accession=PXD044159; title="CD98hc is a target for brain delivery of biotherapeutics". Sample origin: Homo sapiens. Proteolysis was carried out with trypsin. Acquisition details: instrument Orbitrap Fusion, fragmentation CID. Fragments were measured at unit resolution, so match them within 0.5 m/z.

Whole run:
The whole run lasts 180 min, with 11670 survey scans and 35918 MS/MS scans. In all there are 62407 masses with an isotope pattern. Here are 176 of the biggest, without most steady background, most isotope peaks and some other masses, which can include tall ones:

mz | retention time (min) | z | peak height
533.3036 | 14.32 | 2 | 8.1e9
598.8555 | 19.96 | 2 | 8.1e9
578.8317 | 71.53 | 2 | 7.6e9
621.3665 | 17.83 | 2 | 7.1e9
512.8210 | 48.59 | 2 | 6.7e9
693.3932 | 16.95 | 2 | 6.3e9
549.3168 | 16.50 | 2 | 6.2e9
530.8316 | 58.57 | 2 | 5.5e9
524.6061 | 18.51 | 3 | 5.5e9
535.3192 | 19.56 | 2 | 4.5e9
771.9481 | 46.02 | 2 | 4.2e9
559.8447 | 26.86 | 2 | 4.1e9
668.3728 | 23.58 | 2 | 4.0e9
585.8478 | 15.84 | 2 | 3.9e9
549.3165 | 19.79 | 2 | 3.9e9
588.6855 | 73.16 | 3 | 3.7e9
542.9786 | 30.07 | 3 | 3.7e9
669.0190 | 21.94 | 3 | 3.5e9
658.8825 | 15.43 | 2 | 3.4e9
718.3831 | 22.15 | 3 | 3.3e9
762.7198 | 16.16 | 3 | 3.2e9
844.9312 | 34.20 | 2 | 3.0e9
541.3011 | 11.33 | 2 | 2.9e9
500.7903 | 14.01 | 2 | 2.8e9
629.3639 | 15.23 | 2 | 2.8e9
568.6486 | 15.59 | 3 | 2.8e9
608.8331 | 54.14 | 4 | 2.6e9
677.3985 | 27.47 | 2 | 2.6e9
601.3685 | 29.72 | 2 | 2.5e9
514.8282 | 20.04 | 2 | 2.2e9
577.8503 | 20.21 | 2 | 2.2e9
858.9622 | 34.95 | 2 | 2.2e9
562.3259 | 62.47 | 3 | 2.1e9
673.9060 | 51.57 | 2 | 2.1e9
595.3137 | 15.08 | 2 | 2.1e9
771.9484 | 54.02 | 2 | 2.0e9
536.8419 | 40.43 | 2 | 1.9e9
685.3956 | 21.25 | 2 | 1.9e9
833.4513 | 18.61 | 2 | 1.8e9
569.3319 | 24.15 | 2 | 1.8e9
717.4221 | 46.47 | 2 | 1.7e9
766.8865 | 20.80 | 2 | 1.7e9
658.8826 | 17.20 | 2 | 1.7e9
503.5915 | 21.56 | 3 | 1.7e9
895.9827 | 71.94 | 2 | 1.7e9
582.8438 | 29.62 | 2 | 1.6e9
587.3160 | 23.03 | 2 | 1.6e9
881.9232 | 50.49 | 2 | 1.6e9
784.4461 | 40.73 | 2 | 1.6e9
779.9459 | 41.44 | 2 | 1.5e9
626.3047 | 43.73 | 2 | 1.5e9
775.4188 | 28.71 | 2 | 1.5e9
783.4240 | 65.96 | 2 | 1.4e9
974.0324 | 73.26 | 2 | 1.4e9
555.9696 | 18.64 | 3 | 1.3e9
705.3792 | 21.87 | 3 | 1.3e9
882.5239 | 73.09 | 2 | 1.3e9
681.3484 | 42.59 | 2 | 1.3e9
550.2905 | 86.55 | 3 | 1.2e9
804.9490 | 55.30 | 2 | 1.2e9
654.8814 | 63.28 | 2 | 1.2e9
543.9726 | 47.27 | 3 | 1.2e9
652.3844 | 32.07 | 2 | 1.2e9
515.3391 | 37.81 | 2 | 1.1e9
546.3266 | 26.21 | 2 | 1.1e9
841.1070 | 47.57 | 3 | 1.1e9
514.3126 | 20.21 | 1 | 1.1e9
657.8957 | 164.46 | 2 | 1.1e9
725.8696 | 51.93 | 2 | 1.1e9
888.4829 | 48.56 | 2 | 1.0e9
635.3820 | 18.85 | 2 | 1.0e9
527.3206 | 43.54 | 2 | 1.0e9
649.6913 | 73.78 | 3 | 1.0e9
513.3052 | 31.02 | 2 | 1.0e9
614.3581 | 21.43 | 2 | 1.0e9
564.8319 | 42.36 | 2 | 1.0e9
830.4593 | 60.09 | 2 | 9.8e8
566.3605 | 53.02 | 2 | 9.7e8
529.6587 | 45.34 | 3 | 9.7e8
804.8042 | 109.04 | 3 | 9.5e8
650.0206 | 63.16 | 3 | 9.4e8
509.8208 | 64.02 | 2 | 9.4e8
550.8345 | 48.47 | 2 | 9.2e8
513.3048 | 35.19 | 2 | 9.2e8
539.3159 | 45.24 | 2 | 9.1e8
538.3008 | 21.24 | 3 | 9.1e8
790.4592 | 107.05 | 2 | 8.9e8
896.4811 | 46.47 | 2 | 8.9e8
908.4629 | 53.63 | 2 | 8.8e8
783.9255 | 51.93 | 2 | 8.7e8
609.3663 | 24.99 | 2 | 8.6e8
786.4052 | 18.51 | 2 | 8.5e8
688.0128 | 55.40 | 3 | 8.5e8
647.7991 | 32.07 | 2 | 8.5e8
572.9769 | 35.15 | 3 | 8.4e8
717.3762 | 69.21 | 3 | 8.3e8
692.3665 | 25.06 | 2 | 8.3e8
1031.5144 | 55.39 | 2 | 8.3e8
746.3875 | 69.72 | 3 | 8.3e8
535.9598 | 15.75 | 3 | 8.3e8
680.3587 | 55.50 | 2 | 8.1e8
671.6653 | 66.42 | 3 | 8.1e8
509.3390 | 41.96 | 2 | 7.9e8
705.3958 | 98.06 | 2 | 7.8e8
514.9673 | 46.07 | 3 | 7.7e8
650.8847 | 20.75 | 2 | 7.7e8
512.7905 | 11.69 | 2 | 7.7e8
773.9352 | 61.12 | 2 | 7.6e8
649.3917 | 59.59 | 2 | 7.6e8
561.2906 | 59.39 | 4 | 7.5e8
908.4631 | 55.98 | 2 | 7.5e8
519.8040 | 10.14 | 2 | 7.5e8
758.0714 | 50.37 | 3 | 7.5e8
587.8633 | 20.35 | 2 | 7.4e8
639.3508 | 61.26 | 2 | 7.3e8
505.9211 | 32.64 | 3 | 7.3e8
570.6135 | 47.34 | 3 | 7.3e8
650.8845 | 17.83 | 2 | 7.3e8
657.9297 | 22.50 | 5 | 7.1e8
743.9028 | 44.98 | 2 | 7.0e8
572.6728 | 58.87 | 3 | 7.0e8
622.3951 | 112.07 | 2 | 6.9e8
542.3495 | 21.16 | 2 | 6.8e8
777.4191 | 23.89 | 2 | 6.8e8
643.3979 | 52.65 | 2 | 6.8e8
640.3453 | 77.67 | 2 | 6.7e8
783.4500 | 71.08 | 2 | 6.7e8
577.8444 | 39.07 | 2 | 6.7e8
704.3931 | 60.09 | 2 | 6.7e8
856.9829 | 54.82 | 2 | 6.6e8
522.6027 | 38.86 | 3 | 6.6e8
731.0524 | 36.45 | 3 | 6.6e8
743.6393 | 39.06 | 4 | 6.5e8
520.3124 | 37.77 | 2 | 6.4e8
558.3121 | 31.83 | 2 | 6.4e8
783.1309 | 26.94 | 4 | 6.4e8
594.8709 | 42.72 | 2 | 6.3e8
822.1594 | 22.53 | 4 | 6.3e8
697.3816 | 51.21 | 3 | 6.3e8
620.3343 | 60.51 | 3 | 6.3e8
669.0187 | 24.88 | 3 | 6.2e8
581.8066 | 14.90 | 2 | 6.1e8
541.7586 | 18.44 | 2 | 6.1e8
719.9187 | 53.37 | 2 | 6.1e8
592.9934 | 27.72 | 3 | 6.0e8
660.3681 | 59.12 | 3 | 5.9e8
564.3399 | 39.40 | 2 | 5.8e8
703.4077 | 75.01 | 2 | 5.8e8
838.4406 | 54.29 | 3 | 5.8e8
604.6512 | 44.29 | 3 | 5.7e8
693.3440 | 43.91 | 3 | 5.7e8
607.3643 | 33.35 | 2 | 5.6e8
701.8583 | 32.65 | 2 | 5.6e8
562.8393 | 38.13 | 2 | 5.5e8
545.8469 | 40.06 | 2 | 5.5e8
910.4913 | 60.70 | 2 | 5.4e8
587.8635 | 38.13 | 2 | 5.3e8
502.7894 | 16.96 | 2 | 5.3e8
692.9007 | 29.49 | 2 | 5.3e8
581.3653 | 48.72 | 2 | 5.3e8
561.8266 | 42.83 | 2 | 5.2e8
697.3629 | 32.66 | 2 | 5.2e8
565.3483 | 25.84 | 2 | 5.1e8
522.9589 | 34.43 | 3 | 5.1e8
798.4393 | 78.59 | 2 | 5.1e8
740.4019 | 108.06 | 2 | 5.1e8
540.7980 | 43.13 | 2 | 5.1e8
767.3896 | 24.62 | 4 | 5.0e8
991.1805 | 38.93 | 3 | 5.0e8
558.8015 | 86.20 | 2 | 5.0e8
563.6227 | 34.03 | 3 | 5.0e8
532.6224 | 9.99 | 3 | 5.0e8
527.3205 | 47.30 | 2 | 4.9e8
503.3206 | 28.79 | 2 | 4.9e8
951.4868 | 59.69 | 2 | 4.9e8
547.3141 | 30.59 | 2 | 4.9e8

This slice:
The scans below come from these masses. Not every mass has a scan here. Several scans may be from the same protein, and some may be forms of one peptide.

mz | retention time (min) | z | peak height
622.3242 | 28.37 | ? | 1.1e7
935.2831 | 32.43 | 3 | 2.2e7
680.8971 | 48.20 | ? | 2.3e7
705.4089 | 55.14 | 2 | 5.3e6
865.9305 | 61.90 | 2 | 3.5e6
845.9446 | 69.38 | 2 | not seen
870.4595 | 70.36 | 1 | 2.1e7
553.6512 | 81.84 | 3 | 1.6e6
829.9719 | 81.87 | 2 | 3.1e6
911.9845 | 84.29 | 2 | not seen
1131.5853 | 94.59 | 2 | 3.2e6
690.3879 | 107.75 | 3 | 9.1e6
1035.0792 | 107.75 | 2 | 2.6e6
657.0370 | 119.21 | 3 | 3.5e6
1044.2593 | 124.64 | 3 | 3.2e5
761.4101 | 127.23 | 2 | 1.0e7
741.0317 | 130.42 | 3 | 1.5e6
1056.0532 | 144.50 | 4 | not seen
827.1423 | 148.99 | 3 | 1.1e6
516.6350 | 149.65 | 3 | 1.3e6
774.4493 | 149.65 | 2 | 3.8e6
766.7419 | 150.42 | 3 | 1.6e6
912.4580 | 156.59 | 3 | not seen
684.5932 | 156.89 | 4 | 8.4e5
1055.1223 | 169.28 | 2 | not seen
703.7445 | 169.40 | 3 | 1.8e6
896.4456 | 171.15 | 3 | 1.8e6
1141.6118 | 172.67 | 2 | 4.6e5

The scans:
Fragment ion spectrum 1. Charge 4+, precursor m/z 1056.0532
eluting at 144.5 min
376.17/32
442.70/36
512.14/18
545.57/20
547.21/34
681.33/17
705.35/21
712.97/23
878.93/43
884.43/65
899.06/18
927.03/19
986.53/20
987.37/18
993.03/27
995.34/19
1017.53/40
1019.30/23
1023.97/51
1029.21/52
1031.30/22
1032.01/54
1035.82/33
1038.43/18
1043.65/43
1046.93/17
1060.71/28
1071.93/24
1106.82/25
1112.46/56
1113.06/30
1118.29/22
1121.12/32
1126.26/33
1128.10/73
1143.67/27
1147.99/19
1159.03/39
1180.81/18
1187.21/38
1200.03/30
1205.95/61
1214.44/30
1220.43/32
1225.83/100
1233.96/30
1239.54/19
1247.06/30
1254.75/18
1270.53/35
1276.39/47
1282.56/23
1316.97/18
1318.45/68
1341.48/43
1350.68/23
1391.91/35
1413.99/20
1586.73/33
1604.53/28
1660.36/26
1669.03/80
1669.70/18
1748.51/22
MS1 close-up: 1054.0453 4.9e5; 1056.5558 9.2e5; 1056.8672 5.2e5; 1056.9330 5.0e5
What each peak is: 376.17: y1 +K(tmt) | 884.43: y6 | 1586.73: y12 | 1159.03: y19++ | 1205.95: b7 | 1391.91: b8 +W | 1017.53: b14++ | 1225.83: b18++ | 1282.56: b19++ +N | 1318.45: b20++ +A | 1604.53: b25++ | 1669.70: b26++ +E | 1660.36: b26-H2O++
Best hit: (tmt)-K(tmt)PPVPLDWAEVQSQGEETNASDQQ(deam)NEPQLGLK(tmt)
Assignment confidence: 0.35
Other contenders: (tmt)-K(tmt)PPVPLDWAEVQSQGEETNASDQ(deam)QNEPQLGLK(tmt) (0.20); (tmt)-K(tmt)PPVPLDWAEVQSQGEETNASDQQN(deam)EPQLGLK(tmt) (0.20)
Same sequence; the site is what is uncertain.
Protein: SUMO-activating enzyme subunit 2 (UBA2, Q9UBT2), if the peptide is right

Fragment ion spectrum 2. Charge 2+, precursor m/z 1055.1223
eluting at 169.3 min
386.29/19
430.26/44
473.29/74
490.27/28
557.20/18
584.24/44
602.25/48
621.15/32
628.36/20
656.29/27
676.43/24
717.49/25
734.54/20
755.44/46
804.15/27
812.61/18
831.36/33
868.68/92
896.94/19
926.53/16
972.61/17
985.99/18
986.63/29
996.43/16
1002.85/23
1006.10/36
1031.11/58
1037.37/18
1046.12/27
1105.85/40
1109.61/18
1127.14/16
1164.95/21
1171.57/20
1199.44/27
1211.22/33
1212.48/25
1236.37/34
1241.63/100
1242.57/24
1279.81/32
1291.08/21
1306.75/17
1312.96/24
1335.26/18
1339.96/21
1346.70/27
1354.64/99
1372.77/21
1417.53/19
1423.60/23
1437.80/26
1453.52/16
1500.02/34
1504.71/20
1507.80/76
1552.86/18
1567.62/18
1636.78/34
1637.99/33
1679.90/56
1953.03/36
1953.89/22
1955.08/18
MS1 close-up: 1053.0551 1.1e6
What each peak is: 473.29: y2 +PK(tmt) | 602.25: y3 +E | 717.49: y4 +D | 804.15: y5 +S | 1241.63: y9 | 621.15: y9++ | 1354.64: y10 +L | 1679.90: y13 +PEV | 896.94: y14++ +L | 430.26: b2 +(tmt)-SL | 656.29: b4 +PE | 755.44: b5 +V | 868.68: b6 +L | 1507.80: b12 | 1636.78: b13 +E | 628.36: a4 | 1046.12: prec-H2O++ | 1242.57: y9 isotope
Best hit: (tmt)-SLPEVLPILNSDEPK(tmt)
Assignment confidence: 0.90
Protein: Integrin alpha-6 (ITGA6, P23229)

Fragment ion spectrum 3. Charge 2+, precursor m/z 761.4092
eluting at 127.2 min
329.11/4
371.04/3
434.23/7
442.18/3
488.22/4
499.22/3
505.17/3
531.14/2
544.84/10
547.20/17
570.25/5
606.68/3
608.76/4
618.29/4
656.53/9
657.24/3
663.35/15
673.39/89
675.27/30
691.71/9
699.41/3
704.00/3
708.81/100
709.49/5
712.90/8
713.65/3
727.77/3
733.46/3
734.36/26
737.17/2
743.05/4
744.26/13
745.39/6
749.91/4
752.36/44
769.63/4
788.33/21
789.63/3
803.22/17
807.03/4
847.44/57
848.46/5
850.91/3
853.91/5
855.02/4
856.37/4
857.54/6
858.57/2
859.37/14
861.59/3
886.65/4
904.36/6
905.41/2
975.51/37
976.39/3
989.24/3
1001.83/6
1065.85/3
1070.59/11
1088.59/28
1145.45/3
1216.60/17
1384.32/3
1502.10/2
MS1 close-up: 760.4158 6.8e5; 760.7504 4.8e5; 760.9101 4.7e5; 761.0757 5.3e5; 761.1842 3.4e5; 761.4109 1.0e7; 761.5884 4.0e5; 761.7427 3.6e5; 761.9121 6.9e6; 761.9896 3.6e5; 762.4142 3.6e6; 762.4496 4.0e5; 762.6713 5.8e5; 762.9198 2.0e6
What each peak is: 434.23: y4 | 547.20: y5 +L | 618.29: y6 +A | 675.27: y7 +G | 788.33: y8 +I | 859.37: y9 +A | 1145.45: y12 +QSA | 505.17: b2 +(tmt)-FQ | 663.35: b4 +SA | 734.36: b5 +A | 847.44: b6 +I | 904.36: b7 +G | 975.51: b8 +A | 1088.59: b9 +L | 1216.60: b10 +Q | 657.24: y7-H2O | 488.22: b2-NH3 | 1070.59: b9-H2O | 752.36: prec-H2O++ | 848.46: b6 isotope | 905.41: b7 isotope | 976.39: b8 isotope
Best hit: (tmt)-FQSAAIGALQEAS
Assignment confidence: 0.99
Protein: Histone H3.3 (H3-3A, P84243) (or a close relative)

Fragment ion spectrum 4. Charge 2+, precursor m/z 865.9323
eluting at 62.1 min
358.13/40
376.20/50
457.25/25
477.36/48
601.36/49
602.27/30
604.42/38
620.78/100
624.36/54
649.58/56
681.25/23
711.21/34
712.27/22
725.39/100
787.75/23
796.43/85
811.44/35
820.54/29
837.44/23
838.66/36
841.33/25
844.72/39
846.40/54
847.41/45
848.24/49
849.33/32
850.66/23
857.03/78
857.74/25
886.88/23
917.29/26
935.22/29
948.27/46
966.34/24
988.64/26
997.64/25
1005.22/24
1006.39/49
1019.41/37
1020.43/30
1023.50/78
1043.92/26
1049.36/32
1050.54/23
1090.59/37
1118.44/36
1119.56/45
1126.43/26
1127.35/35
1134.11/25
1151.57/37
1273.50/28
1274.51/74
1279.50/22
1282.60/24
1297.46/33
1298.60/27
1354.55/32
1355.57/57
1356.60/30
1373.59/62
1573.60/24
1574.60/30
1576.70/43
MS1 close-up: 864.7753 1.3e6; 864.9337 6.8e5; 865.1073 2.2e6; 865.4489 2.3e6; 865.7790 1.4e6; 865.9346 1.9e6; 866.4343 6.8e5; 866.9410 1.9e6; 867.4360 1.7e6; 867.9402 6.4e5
What each peak is: 376.20: y1 +K(tmt) | 477.36: y2 +T | 624.36: y3 +F | 725.39: y4 +T | 796.43: y5 +A | 1023.50: y8 +GVA | 1151.57: y9 +Q | 935.22: b9 | 1006.39: b10 +A | 1355.57: b13 +TFT | 358.13: y1-H2O | 917.29: b9-H2O | 857.03: prec-H2O++ | 1356.60: b13 isotope
Best hit: FGSC(cam)QQGVAATFTK(tmt)
Assignment confidence: 0.90
Protein: Integrin alpha-6 (ITGA6, P23229)

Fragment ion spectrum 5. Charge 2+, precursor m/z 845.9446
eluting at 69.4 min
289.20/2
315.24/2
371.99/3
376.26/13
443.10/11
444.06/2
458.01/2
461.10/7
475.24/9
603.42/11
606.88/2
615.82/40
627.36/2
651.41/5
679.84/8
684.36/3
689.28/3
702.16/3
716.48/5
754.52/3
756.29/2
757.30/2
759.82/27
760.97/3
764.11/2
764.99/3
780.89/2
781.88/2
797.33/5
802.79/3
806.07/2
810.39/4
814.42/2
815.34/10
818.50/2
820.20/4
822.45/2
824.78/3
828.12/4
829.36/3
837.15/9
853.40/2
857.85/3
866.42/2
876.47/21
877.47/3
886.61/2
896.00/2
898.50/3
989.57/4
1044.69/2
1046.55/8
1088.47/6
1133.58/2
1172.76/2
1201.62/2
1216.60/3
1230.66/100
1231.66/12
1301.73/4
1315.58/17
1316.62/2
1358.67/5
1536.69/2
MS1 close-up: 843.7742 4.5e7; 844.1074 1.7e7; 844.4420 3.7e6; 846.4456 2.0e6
What each peak is: 376.26: y1 +K(tmt) | 475.24: y2 +V | 603.42: y3 +Q | 716.48: y4 +L | 876.47: y5 +C(cam) | 989.57: y6 +I | 1046.55: y7 +G | 1133.58: y8 +S | 1230.66: y9 +P | 615.82: y9++ | 1301.73: y10 +A | 651.41: y10++ | 1358.67: y11 +G | 679.84: y11++ | 759.82: y12++ +C(cam) | 461.10: b5 | 702.16: b8 +PSG | 815.34: b9 +I | 1088.47: b11 +C(cam)L | 1216.60: b12 +Q | 1315.58: b13 +V | 371.99: b4-H2O | 443.10: b5-H2O | 627.36: b7-H2O | 684.36: b8-H2O | 797.33: b9-H2O | 837.15: prec-H2O++ | 444.06: b5-H2O isotope | 877.47: y5 isotope | 1231.66: y9 isotope | 1316.62: b13 isotope
Best hit: TAC(cam)GAPSGIC(cam)LQVK(tmt)
Assignment confidence: 0.99
Protein: Integrin alpha-6 (ITGA6, P23229)

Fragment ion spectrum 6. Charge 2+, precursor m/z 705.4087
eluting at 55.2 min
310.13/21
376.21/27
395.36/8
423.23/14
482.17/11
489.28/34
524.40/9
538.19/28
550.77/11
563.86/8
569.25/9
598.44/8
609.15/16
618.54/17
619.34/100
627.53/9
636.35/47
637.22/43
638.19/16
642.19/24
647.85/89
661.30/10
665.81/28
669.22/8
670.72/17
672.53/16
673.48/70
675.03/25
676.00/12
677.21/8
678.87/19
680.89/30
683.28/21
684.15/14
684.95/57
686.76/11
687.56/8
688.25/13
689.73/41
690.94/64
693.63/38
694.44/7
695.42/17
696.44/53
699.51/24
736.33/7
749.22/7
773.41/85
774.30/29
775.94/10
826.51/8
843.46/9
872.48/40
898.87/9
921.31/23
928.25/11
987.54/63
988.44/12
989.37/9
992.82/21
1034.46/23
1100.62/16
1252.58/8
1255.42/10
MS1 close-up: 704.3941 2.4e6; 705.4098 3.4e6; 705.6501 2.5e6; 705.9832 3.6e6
What each peak is: 376.21: y1 +K(tmt) | 489.28: y2 +L | 636.35: y3 +F | 773.41: y4 +H | 872.48: y5 +V | 987.54: y6 +D | 1100.62: y7 +I | 550.77: y7++ | 310.13: b3 +TAH | 423.23: b4 +I | 538.19: b5 +D | 921.31: b8 +VHF | 1034.46: b9 +L | 696.44: prec-H2O++ | 988.44: y6 isotope
Best hit: TAHIDVHFLK(tmt)
Assignment confidence: 0.99
Protein: Integrin alpha-6 (ITGA6, P23229)

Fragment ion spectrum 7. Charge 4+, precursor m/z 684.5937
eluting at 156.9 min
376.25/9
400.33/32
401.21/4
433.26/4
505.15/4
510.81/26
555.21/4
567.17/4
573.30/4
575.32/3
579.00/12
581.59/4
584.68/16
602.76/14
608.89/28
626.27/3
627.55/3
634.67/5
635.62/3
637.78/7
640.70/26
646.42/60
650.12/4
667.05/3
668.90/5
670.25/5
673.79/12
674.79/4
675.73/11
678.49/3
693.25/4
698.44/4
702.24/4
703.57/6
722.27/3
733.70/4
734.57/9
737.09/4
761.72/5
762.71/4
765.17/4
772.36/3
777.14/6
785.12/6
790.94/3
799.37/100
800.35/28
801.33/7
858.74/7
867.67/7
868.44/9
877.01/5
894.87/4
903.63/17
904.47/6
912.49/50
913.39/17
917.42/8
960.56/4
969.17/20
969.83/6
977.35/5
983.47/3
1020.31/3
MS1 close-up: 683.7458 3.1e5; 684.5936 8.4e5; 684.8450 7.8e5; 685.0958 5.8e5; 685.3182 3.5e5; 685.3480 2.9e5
What each peak is: 702.24: y6 | 799.37: y7 +P | 400.33: y7++ | 912.49: y8 +I | 983.47: y9 +A | 785.12: y15++ | 575.32: b3 +(tmt)-ANC(cam) | 1020.31: b7 | 510.81: b7++ | 969.17: b16++ | 903.63: b15-H2O++ | 734.57: y14++ or b11++ | 800.35: y7 isotope | 913.39: y8 isotope
Best hit: (tmt)-ANC(cam)SDNEFTQALTAAIPPESLTR
Assignment confidence: 0.98
Protein: MICOS complex subunit MIC60 (IMMT, Q16891)

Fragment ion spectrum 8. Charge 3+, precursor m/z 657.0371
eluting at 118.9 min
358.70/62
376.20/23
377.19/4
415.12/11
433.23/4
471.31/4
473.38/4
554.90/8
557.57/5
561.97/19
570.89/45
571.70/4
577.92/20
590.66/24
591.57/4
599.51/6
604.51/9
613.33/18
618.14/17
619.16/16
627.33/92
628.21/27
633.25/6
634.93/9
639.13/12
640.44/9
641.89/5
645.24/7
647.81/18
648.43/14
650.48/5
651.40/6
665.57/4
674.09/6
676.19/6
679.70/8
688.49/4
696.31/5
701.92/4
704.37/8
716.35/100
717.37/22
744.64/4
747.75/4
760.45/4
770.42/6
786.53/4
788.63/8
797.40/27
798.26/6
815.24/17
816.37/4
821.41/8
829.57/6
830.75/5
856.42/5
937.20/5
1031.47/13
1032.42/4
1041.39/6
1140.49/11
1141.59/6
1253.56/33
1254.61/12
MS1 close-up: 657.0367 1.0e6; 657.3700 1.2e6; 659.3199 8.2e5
What each peak is: 376.20: y1 +K(tmt) | 716.35: y4 +PGW | 358.70: y4++ | 415.12: y5++ +L | 577.92: y8++ +PEV | 815.24: b7 | 1041.39: b9 +PE | 1140.49: b10 +V | 570.89: b10++ | 1253.56: b11 +L | 627.33: b11++ | 704.37: b13++ +PG | 797.40: b14++ +W | 696.31: b6-H2O | 618.14: b11-H2O++ | 377.19: y1 isotope | 717.37: y4 isotope | 816.37: b7 isotope | 1141.59: b10 isotope | 1254.61: b11 isotope
Best hit: RELDSITPEVLPGWK(tmt)
Assignment confidence: 0.99
Protein: MICOS complex subunit MIC60 (IMMT, Q16891)

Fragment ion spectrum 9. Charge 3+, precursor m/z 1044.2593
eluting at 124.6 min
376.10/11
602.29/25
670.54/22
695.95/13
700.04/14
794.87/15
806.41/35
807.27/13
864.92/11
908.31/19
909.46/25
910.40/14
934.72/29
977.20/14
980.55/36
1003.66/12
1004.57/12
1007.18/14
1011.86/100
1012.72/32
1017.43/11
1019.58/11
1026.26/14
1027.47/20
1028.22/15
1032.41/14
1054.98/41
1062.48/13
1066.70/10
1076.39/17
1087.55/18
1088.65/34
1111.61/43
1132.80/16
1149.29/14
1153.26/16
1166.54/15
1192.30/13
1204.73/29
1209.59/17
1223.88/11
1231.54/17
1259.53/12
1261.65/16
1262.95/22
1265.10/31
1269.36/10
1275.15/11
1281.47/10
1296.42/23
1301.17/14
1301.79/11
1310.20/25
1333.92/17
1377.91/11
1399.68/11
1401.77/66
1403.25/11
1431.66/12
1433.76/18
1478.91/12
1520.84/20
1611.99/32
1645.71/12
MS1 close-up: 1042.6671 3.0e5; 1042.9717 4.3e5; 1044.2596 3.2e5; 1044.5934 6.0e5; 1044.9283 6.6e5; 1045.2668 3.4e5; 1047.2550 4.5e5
What each peak is: 602.29: y3 +PEK(tmt) | 1088.65: y5 +EK(tmt) | 1611.99: y10 | 806.41: y10++ | 1027.47: y14++ | 1076.39: y15++ +P | 1111.61: y16++ +A | 1204.73: y18++ +AD | 864.92: y20+++ +PS | 1401.77: y22++ +PL | 909.46: b7 | 980.55: b8 +A | 695.95: b12++ | 1265.10: b20++ | 910.40: b7 isotope
Best hit: (tmt)-VPLPSADAPNQAEPDVLVEK(tmt)PEK(tmt)
Assignment confidence: 0.99
Protein: PDZ domain-containing protein 8 (PDZD8, Q8NEN9)

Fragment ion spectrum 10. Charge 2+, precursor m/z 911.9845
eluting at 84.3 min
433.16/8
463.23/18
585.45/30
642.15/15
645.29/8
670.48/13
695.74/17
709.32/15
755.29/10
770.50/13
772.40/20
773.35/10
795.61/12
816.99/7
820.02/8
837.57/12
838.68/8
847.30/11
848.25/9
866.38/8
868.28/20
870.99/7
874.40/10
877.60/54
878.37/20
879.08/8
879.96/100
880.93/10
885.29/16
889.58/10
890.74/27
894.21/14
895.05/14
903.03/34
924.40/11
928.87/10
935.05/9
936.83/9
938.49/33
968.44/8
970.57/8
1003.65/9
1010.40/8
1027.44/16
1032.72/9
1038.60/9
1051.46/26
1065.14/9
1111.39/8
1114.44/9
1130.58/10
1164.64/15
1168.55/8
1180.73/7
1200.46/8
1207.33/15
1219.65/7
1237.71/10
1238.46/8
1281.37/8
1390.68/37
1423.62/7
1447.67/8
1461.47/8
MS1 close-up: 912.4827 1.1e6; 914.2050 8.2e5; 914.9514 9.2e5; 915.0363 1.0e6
What each peak is: 463.23: y2 +SK(tmt) | 709.32: y4 +M(ox)V | 938.49: y6 +TQ | 1051.46: y7 +L | 1164.64: y8 +L | 1390.68: y10 +PE | 695.74: y10++ | 433.16: b5 | 885.29: b9 | 1114.44: b11 +TQ | 1447.67: b14 +M(ox)VS | 642.15: b7-NH3 | 755.29: b8-NH3 | 868.28: b9-NH3 | 968.44: b10-H2O | 772.40: b8 or y12-H2O++ | 903.03: prec-H2O++
Best hit: FGGGNPELLTQM(ox)VSK(tmt)
Assignment confidence: 0.99
Protein: Trifunctional enzyme subunit alpha, mitochondrial (HADHA, P40939)

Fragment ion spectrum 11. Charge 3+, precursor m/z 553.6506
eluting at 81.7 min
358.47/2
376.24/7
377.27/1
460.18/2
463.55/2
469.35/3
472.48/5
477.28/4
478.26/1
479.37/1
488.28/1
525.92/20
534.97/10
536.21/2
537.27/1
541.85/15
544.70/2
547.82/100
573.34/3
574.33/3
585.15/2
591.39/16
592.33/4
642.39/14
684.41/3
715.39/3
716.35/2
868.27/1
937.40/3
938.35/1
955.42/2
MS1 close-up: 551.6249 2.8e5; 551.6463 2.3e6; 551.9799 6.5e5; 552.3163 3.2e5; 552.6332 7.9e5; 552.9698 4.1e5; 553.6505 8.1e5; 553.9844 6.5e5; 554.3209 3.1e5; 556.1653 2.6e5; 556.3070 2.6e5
What each peak is: 376.24: y1 +K(tmt) | 477.28: y2 +T | 591.39: y3 +N | 684.41: b4 | 955.42: b7 +PSS | 534.97: b8++ +I | 573.34: y3-H2O | 574.33: y3-NH3 | 937.40: b7-H2O | 469.35: b7-H2O++ | 525.92: b8-H2O++ | 547.82: prec-H2O+++ | 377.27: y1 isotope | 478.26: y2 isotope | 592.33: y3 isotope | 938.35: b7-H2O isotope
Best hit: (tmt)-EIPDPSSINTK(tmt)
Assignment confidence: 0.99
Protein: Plasma membrane calcium-transporting ATPase 2 (ATP2B2, Q01814)

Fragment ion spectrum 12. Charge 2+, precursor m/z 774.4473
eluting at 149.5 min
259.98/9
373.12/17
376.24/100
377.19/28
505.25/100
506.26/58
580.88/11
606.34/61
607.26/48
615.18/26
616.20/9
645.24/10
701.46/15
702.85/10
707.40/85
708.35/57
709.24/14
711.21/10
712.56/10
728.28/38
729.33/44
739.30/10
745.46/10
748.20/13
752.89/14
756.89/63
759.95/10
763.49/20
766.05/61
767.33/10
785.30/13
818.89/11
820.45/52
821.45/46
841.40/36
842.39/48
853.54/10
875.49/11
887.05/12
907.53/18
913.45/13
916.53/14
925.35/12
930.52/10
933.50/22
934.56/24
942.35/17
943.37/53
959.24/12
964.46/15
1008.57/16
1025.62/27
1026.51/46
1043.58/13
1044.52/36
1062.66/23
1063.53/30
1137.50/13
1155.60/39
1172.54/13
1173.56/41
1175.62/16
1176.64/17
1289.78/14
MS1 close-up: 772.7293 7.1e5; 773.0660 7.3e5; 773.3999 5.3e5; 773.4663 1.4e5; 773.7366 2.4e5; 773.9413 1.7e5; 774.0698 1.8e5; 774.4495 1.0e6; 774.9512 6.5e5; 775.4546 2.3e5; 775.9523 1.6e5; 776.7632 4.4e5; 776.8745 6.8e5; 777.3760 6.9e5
What each peak is: 376.24: y1 +K(tmt) | 505.25: y2 +E | 606.34: y3 +T | 707.40: y4 +T | 820.45: y5 +I | 933.50: y6 +I | 1062.66: y7 +E | 1175.62: y8 +L | 259.98: b2 +MQ | 373.12: b3 +L | 615.18: b5 +LE | 728.28: b6 +I | 841.40: b7 +I | 942.35: b8 +T | 1043.58: b9 +T | 1172.54: b10 +E | 916.53: y6-NH3 | 1025.62: b9-H2O | 1026.51: b9-NH3 | 377.19: y1 isotope | 616.20: b5 isotope
Best hit: MQLLEIITTEK(tmt)
Assignment confidence: 0.99
Protein: Trifunctional enzyme subunit alpha, mitochondrial (HADHA, P40939)

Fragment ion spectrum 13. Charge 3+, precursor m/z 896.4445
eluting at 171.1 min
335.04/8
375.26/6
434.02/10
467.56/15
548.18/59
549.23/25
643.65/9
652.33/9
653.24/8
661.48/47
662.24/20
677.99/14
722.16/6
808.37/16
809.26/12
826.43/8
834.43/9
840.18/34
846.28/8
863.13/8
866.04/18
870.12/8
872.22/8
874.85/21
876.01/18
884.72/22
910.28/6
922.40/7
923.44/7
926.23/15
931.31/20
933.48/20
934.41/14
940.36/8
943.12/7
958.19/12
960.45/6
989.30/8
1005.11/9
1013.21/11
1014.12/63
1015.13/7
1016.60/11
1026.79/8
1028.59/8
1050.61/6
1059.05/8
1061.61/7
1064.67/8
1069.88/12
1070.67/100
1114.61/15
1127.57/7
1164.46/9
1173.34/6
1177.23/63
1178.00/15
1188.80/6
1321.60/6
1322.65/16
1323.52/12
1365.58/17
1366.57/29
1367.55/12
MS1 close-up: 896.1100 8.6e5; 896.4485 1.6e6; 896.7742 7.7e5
What each peak is: 335.04: y2 +C(cam)R | 434.02: y3 +V | 922.40: y7 | 1322.65: y11 | 661.48: y11++ | 834.43: b6 | 933.48: b7 +V | 1365.58: b11 | 840.18: b14++ +PDT | 940.36: b16++ +SL | 1069.88: b18++ +FI | 1127.57: b19++ +N(deam) | 1177.23: b20++ +V | 934.41: b7 isotope | 1323.52: y11 isotope
Best hit: (tmt)-LSGAYLVDDSDPDTSLFIN(deam)VC(cam)R
Assignment confidence: 0.75
Protein: Cation-independent mannose-6-phosphate receptor (IGF2R, P11717), if the peptide is right

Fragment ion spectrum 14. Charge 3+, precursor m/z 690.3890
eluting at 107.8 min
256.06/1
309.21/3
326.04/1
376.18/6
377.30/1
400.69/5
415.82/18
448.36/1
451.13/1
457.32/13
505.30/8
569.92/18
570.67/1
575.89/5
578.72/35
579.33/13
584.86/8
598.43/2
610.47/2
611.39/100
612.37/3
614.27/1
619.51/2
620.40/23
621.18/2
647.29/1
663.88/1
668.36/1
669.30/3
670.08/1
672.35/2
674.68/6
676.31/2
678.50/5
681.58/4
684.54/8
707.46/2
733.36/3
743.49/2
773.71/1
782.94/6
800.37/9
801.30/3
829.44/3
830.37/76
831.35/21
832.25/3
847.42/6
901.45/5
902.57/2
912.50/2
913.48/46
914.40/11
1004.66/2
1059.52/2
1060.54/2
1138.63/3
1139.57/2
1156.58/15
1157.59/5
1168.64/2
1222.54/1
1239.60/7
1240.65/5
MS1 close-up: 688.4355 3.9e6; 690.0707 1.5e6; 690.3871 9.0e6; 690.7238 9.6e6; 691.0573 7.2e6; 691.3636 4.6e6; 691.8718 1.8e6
What each peak is: 376.18: y1 +K(tmt) | 505.30: y2 +E | 733.36: y4 +DL | 830.37: y5 +P | 415.82: y5++ | 901.45: y6 +A | 1059.52: y8 +GT | 1156.58: y9 +P | 578.72: y9++ | 800.37: b6 | 913.48: b7 +L | 457.32: b7++ | 1168.64: b10 +PGT | 584.86: b10++ | 1239.60: b11 +A | 620.40: b11++ | 782.94: b14++ +PDL | 847.42: b15++ +E | 1138.63: y9-H2O | 569.92: y9-H2O++ | 575.89: b10-H2O++ | 611.39: b11-H2O++ | 377.30: y1 isotope | 801.30: b6 isotope | 831.35: y5 isotope | 902.57: y6 isotope | 914.40: b7 isotope | 1139.57: y9-H2O isotope | 1157.59: y9 isotope | 1240.65: b11 isotope
Best hit: (tmt)-TSPVEGLPGTAPDLEK(tmt)
Assignment confidence: 0.99
Protein: Plasma membrane calcium-transporting ATPase 2 (ATP2B2, Q01814)

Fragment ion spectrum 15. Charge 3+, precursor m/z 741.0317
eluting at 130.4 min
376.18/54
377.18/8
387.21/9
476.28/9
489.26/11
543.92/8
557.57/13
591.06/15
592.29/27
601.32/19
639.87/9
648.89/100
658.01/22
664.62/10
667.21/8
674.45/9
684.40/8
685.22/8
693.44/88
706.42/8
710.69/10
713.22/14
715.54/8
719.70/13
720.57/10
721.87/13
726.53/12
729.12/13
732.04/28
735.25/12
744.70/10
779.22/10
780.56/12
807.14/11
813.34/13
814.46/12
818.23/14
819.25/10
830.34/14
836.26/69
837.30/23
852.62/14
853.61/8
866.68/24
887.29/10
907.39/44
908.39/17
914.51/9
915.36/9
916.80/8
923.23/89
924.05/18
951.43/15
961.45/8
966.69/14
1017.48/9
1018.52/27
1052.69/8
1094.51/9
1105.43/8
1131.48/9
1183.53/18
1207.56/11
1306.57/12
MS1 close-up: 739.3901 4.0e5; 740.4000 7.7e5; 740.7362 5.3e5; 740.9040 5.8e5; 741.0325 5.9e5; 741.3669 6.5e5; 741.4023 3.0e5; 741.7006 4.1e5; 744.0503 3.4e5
What each peak is: 779.22: y6 | 836.26: y7 +G | 907.39: y8 +A | 664.62: y12++ | 951.43: b7 | 601.32: b9++ +YS | 658.01: b10++ +I | 693.44: b11++ +A | 721.87: b12++ +G | 852.62: b14++ +NM(ox) | 966.69: b16++ +DL | 818.23: y7-H2O | 648.89: b10-H2O++ | 684.40: b11-H2O++ | 735.25: prec-H2O+++ | 837.30: y7 isotope | 908.39: y8 isotope
Best hit: (tmt)-GISPYFGYSIAGNM(ox)DLDR
Assignment confidence: 0.90
Protein: Integrin alpha-6 (ITGA6, P23229)

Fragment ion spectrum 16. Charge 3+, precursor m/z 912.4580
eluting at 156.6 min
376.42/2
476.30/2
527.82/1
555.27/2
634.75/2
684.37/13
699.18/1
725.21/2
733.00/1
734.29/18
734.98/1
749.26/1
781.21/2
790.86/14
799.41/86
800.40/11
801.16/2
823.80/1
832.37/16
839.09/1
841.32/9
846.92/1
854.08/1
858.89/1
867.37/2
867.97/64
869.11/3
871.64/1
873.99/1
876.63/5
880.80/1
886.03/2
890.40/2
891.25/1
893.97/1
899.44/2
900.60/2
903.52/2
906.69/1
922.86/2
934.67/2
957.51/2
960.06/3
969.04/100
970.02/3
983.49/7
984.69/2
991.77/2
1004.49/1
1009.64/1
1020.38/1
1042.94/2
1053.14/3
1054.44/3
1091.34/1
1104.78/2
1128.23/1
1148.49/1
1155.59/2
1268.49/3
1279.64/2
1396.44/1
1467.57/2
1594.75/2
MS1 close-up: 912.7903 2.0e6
The same neutral mass as scan 7, in a different charge state and at about the same time. Recurring here: scan 7's b16++, y7 and y9.
What each peak is: 799.41: y7 | 983.49: y9 +AI | 1054.44: y10 +A | 1155.59: y11 +T | 1268.49: b9 | 1467.57: b11 +QA | 790.86: b12++ +L | 841.32: b13++ +T | 969.04: b16++ +AAI | 684.37: y6-H2O | 832.37: b13-H2O++ | 867.97: b14-H2O++ | 960.06: b16-H2O++ | 734.29: b11++ or y14++ | 800.40: y7 isotope | 984.69: y9 isotope
Best hit: (tmt)-ANC(cam)SDNEFTQALTAAIPPESLTR
Assignment confidence: 0.90
Protein: MICOS complex subunit MIC60 (IMMT, Q16891)

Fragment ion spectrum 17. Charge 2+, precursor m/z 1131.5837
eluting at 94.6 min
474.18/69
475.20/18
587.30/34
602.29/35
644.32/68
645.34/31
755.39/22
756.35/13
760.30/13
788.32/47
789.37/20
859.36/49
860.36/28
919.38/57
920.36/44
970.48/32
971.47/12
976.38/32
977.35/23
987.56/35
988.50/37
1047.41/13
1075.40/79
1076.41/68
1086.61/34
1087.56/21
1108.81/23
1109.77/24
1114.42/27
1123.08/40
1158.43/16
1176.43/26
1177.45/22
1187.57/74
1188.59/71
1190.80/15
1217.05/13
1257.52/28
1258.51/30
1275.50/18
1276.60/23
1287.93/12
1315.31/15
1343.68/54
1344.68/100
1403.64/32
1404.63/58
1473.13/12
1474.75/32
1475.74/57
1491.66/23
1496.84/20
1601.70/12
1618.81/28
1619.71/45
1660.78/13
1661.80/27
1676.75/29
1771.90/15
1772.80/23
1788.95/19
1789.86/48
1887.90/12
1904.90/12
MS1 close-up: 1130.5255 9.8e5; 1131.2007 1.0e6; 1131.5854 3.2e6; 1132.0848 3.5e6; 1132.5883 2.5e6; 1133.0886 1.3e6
What each peak is: 587.30: y4 | 644.32: y5 +G | 859.36: y7 +SQ | 987.56: y8 +Q | 1086.61: y9 +V | 1187.57: y10 +T | 1343.68: y12 +GV | 1474.75: y13 +M | 1660.78: y14 +W | 1788.95: y15 +Q | 474.18: b2 +(tmt)-ED | 602.29: b3 +Q | 788.32: b4 +W | 919.38: b5 +M | 976.38: b6 +G | 1075.40: b7 +V | 1176.43: b8 +T | 1275.50: b9 +V | 1403.64: b10 +Q | 1618.81: b12 +SQ | 1772.80: b14 +GP | 755.39: y6-NH3 | 1771.90: y15-NH3 | 1158.43: b8-H2O | 1257.52: b9-H2O | 1258.51: b9-NH3 | 1601.70: b12-NH3 | 760.30: a4 | 1047.41: a7 | 475.20: b2 isotope | 645.34: y5 isotope | 756.35: y6-NH3 isotope | 789.37: b4 isotope | 860.36: y7 isotope | 977.35: b6 isotope | 1076.41: b7 isotope | 1087.56: y9 isotope | 1177.45: b8 isotope
Best hit: (tmt)-EDQWMGVTVQSQGPGGK(tmt)
Assignment confidence: 0.99
Protein: Integrin alpha-6 (ITGA6, P23229)

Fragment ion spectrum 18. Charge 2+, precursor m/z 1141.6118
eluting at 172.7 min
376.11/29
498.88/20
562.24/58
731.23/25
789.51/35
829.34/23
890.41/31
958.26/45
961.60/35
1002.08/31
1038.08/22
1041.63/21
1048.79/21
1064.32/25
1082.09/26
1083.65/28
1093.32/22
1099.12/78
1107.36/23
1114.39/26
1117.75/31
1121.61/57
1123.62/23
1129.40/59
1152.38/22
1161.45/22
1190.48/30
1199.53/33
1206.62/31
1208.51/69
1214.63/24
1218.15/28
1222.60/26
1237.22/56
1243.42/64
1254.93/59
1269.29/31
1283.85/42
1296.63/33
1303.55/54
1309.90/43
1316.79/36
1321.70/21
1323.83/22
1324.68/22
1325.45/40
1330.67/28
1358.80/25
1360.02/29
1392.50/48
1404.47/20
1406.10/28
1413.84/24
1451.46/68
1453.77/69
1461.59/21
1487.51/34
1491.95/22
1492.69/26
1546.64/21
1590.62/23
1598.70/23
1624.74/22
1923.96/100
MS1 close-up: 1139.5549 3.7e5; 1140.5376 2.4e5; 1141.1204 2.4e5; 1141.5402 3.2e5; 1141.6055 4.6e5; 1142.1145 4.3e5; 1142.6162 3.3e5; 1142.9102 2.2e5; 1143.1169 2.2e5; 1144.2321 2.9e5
What each peak is: 376.11: y1 +K(tmt) | 562.24: y2 +W | 789.51: y4 +QV | 890.41: y5 +T | 961.60: y6 +A | 1161.45: y8 +SI | 1453.77: y10 +EY | 1923.96: y14 | 829.34: b5 | 958.26: b6 +E | 1121.61: b7 +Y | 1208.51: b8 +S | 1321.70: b9 +I | 1392.50: b10 +A | 1190.48: b8-H2O | 1303.55: b9-H2O
Best hit: (tmt)-EPLMEEYSIATQVWK(tmt)
Assignment confidence: 0.99
Protein: AMP deaminase 2 (AMPD2, Q01433)

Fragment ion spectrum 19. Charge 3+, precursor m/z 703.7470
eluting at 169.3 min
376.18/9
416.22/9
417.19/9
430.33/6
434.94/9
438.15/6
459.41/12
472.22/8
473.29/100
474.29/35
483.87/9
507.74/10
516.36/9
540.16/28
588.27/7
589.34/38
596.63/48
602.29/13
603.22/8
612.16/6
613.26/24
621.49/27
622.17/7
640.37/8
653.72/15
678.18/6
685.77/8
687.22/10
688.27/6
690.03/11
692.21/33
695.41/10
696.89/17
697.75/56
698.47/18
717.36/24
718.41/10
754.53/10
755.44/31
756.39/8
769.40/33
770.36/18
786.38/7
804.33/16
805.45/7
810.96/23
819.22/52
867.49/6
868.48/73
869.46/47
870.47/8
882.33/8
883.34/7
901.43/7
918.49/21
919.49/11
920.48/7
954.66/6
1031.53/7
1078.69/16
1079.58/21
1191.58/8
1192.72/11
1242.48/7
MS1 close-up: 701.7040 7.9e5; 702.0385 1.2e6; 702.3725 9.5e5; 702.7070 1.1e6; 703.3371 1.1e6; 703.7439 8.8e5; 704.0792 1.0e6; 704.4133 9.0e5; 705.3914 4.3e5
Same neutral mass as scan 2, in a different charge state and at about the same time. Recurring here: that scan's b2, b5, b6, y2, y3, y4, y5 and y9++.
What each peak is: 376.18: y1 +K(tmt) | 473.29: y2 +P | 602.29: y3 +E | 717.36: y4 +D | 804.33: y5 +S | 918.49: y6 +N | 1031.53: y7 +L | 516.36: y7++ | 621.49: y9++ +PI | 430.33: b2 +(tmt)-SL | 755.44: b5 +PEV | 868.48: b6 +L | 1078.69: b8 +PI | 1191.58: b9 +L | 596.63: b9++ | 653.72: b10++ +N | 696.89: b11++ +S | 754.53: b12++ +D | 819.22: b13++ +E | 867.49: b14++ +P | 786.38: y5-H2O | 901.43: y6-NH3 | 697.75: prec-H2O+++ | 474.29: y2 isotope | 718.41: y4 isotope | 756.39: b5 isotope | 805.45: y5 isotope | 869.46: b6 isotope | 919.49: y6 isotope
Best hit: (tmt)-SLPEVLPILNSDEPK(tmt)
Assignment confidence: 0.99
Protein: Integrin alpha-6 (ITGA6, P23229)

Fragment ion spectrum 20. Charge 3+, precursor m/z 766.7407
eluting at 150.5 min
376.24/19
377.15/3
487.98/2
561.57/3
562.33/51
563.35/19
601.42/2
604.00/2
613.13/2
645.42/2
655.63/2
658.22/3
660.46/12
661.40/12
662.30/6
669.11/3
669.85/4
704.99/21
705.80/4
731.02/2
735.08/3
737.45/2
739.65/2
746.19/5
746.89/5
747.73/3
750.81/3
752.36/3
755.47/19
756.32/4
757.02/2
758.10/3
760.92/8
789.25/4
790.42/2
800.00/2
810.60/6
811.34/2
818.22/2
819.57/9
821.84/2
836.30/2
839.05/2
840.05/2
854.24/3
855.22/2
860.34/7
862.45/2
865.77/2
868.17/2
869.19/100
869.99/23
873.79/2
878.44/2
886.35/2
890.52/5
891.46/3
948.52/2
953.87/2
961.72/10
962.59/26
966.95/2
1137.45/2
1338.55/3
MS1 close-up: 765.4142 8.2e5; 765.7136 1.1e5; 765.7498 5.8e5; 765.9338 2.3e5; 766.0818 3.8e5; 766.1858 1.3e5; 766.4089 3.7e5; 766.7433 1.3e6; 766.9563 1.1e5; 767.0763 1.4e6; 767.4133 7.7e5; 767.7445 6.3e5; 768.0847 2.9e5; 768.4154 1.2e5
Against scan 18, the neutral mass is about 15.99 Da heavier. The peaks in common include scan 18's y1, y2 and y5.
What each peak is: 376.24: y1 +K(tmt) | 562.33: y2 +W | 661.40: y3 +V | 890.52: y5 +TQ | 704.99: b10++ | 755.47: b11++ +T | 819.57: b12++ +Q | 869.19: b13++ +V | 660.46: b9-H2O++ | 377.15: y1 isotope | 563.35: y2 isotope | 662.30: y3 isotope | 891.46: y5 isotope
Best hit: (tmt)-EPLM(ox)EEYSIATQVWK(tmt)
Assignment confidence: 0.99
Protein: AMP deaminase 2 (AMPD2, Q01433)

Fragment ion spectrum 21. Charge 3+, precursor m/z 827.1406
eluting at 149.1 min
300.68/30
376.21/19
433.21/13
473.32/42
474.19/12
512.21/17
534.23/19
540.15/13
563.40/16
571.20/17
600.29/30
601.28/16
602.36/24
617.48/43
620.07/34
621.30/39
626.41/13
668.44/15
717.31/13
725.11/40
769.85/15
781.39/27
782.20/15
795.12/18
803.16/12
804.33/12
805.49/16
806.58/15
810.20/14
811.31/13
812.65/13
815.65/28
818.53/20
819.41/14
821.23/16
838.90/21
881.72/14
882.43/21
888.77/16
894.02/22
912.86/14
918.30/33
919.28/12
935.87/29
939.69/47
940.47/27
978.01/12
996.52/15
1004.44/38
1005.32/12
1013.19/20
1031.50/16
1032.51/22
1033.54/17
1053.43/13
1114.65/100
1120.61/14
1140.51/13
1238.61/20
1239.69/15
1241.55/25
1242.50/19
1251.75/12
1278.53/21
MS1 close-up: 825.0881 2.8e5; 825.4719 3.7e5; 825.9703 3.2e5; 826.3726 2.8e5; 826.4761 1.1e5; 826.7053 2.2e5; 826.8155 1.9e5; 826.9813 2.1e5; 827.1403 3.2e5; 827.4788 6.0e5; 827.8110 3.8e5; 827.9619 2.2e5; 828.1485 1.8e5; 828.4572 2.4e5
Relative to scan 2, this peptide measures about 370.17 Da heavier. The peaks in common include that scan's y2, y3, y4, y5, y9 and y9++. Shifted by that mass: scan 2's b6 to 1238.61 (b9 here).
What each peak is: 376.21: y1 +K(tmt) | 473.32: y2 +P | 602.36: y3 +E | 717.31: y4 +D | 804.33: y5 +S | 918.30: y6 +N | 1031.50: y7 +L | 1241.55: y9 +PI | 621.30: y9++ | 600.29: b3 +(tmt)-RVN(deam) | 300.68: b3++ | 563.40: b8++ | 1238.61: b9 +L | 620.07: b9++ | 668.44: b10++ +P | 725.11: b11++ +I | 781.39: b12++ +L | 838.90: b13++ +N | 882.43: b14++ +S | 939.69: b15++ +D | 1004.44: b16++ +E | 821.23: prec-H2O+++ | 474.19: y2 isotope | 601.28: b3 isotope | 919.28: y6 isotope | 1239.69: b9 isotope | 1242.50: y9 isotope
Best hit: (tmt)-RVN(deam)SLPEVLPILNSDEPK(tmt)
Assignment confidence: 0.85
Other contenders: (tmt)-R(cit)VNSLPEVLPILNSDEPK(tmt) (0.10)
Same sequence; the site is what is uncertain.
Protein: Integrin alpha-6 (ITGA6, P23229)

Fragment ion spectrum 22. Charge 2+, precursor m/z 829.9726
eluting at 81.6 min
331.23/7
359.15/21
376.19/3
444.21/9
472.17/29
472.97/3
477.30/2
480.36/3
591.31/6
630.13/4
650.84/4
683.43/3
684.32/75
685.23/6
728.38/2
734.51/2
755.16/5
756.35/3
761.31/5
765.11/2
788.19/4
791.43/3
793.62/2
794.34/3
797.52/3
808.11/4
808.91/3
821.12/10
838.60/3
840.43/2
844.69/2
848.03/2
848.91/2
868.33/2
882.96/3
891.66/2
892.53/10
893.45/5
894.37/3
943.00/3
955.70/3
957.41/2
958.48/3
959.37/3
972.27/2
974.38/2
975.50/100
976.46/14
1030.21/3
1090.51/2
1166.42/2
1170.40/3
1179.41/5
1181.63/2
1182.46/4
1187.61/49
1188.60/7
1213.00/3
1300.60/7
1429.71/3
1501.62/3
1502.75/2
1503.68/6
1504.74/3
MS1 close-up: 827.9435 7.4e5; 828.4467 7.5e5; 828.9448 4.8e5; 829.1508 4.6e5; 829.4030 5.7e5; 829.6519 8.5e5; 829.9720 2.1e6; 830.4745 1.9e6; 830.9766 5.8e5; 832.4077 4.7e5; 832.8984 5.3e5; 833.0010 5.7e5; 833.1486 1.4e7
The same neutral mass as scan 11, in a different charge state and at about the same time. Shared peaks include that scan's b4, y1, y2 and y3.
What each peak is: 376.19: y1 +K(tmt) | 477.30: y2 +T | 591.31: y3 +N | 791.43: y5 +SI | 975.50: y7 +PS | 1090.51: y8 +D | 1187.61: y9 +P | 1300.60: y10 +I | 650.84: y10++ | 359.15: b1 +(tmt)-E | 472.17: b2 +I | 684.32: b4 +PD | 868.33: b6 +PS | 1182.46: b9 +SIN | 957.41: y7-H2O | 958.48: y7-NH3 | 331.23: a1 | 444.21: a2 | 840.43: a6 | 821.12: prec-H2O++ | 472.97: b2 isotope | 685.23: b4 isotope | 976.46: y7 isotope | 1188.60: y9 isotope
Best hit: (tmt)-EIPDPSSINTK(tmt)
Assignment confidence: 0.99
Protein: Plasma membrane calcium-transporting ATPase 2 (ATP2B2, Q01814)

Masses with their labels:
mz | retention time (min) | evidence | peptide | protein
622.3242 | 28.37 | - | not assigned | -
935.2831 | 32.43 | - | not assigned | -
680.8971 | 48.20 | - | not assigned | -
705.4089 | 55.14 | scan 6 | TAHIDVHFLK(tmt) | ITGA6
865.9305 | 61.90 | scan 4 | FGSC(cam)QQGVAATFTK(tmt) | ITGA6
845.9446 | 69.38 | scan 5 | TAC(cam)GAPSGIC(cam)LQVK(tmt) | ITGA6
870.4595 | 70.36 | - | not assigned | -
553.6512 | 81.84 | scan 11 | (tmt)-EIPDPSSINTK(tmt) | ATP2B2
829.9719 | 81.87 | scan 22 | (tmt)-EIPDPSSINTK(tmt) | ATP2B2
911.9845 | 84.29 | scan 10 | FGGGNPELLTQM(ox)VSK(tmt) | HADHA
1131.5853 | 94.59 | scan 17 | (tmt)-EDQWMGVTVQSQGPGGK(tmt) | ITGA6
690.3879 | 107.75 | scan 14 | (tmt)-TSPVEGLPGTAPDLEK(tmt) | ATP2B2
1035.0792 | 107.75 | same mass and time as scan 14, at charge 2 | (tmt)-TSPVEGLPGTAPDLEK(tmt) | ATP2B2
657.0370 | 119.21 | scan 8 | RELDSITPEVLPGWK(tmt) | IMMT
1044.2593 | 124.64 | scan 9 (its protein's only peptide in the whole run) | (tmt)-VPLPSADAPNQAEPDVLVEK(tmt)PEK(tmt) | PDZD8 (rests on one peptide)
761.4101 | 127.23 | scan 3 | (tmt)-FQSAAIGALQEAS | H3-3A (or a close relative)
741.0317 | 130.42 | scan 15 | (tmt)-GISPYFGYSIAGNM(ox)DLDR | ITGA6
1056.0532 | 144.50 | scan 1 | (tmt)-K(tmt)PPVPLDWAEVQSQGEETNASDQQ(deam)NEPQLGLK(tmt) (only a guess) | UBA2, if the peptide is right
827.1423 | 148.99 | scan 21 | (tmt)-RVN(deam)SLPEVLPILNSDEPK(tmt) (site uncertain) | ITGA6
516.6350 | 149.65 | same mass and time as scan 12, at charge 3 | MQLLEIITTEK(tmt) | HADHA
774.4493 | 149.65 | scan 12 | MQLLEIITTEK(tmt) | HADHA
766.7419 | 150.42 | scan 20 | (tmt)-EPLM(ox)EEYSIATQVWK(tmt) | AMPD2
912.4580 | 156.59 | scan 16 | (tmt)-ANC(cam)SDNEFTQALTAAIPPESLTR | IMMT
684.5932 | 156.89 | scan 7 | (tmt)-ANC(cam)SDNEFTQALTAAIPPESLTR | IMMT
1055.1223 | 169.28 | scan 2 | (tmt)-SLPEVLPILNSDEPK(tmt) | ITGA6
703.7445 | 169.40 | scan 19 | (tmt)-SLPEVLPILNSDEPK(tmt) | ITGA6
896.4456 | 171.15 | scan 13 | (tmt)-LSGAYLVDDSDPDTSLFIN(deam)VC(cam)R (uncertain) | IGF2R, if the peptide is right
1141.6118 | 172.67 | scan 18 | (tmt)-EPLMEEYSIATQVWK(tmt) | AMPD2

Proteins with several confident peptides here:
- Scans 2, 4, 5, 6, 15, 17, 19 and 21: 7 peptides of Integrin alpha-6 (ITGA6, P23229). These scans cover residues 111-127, 185-198, 466-483, 526-539 and 635-662 of its 1130 residues.
- Scans 7, 8 and 16: 2 peptides of MICOS complex subunit MIC60 (IMMT, Q16891). These scans cover residues 371-385 and 601-623 of its 758 residues.
- Scans 10 and 12: 2 peptides of Trifunctional enzyme subunit alpha, mitochondrial (HADHA, P40939). These scans cover residues 506-516 and 611-625 of its 763 residues.
- Scans 11, 14 and 22: 2 peptides of Plasma membrane calcium-transporting ATPase 2 (ATP2B2, Q01814). These scans cover residues 62-77 and 523-533 of its 1243 residues.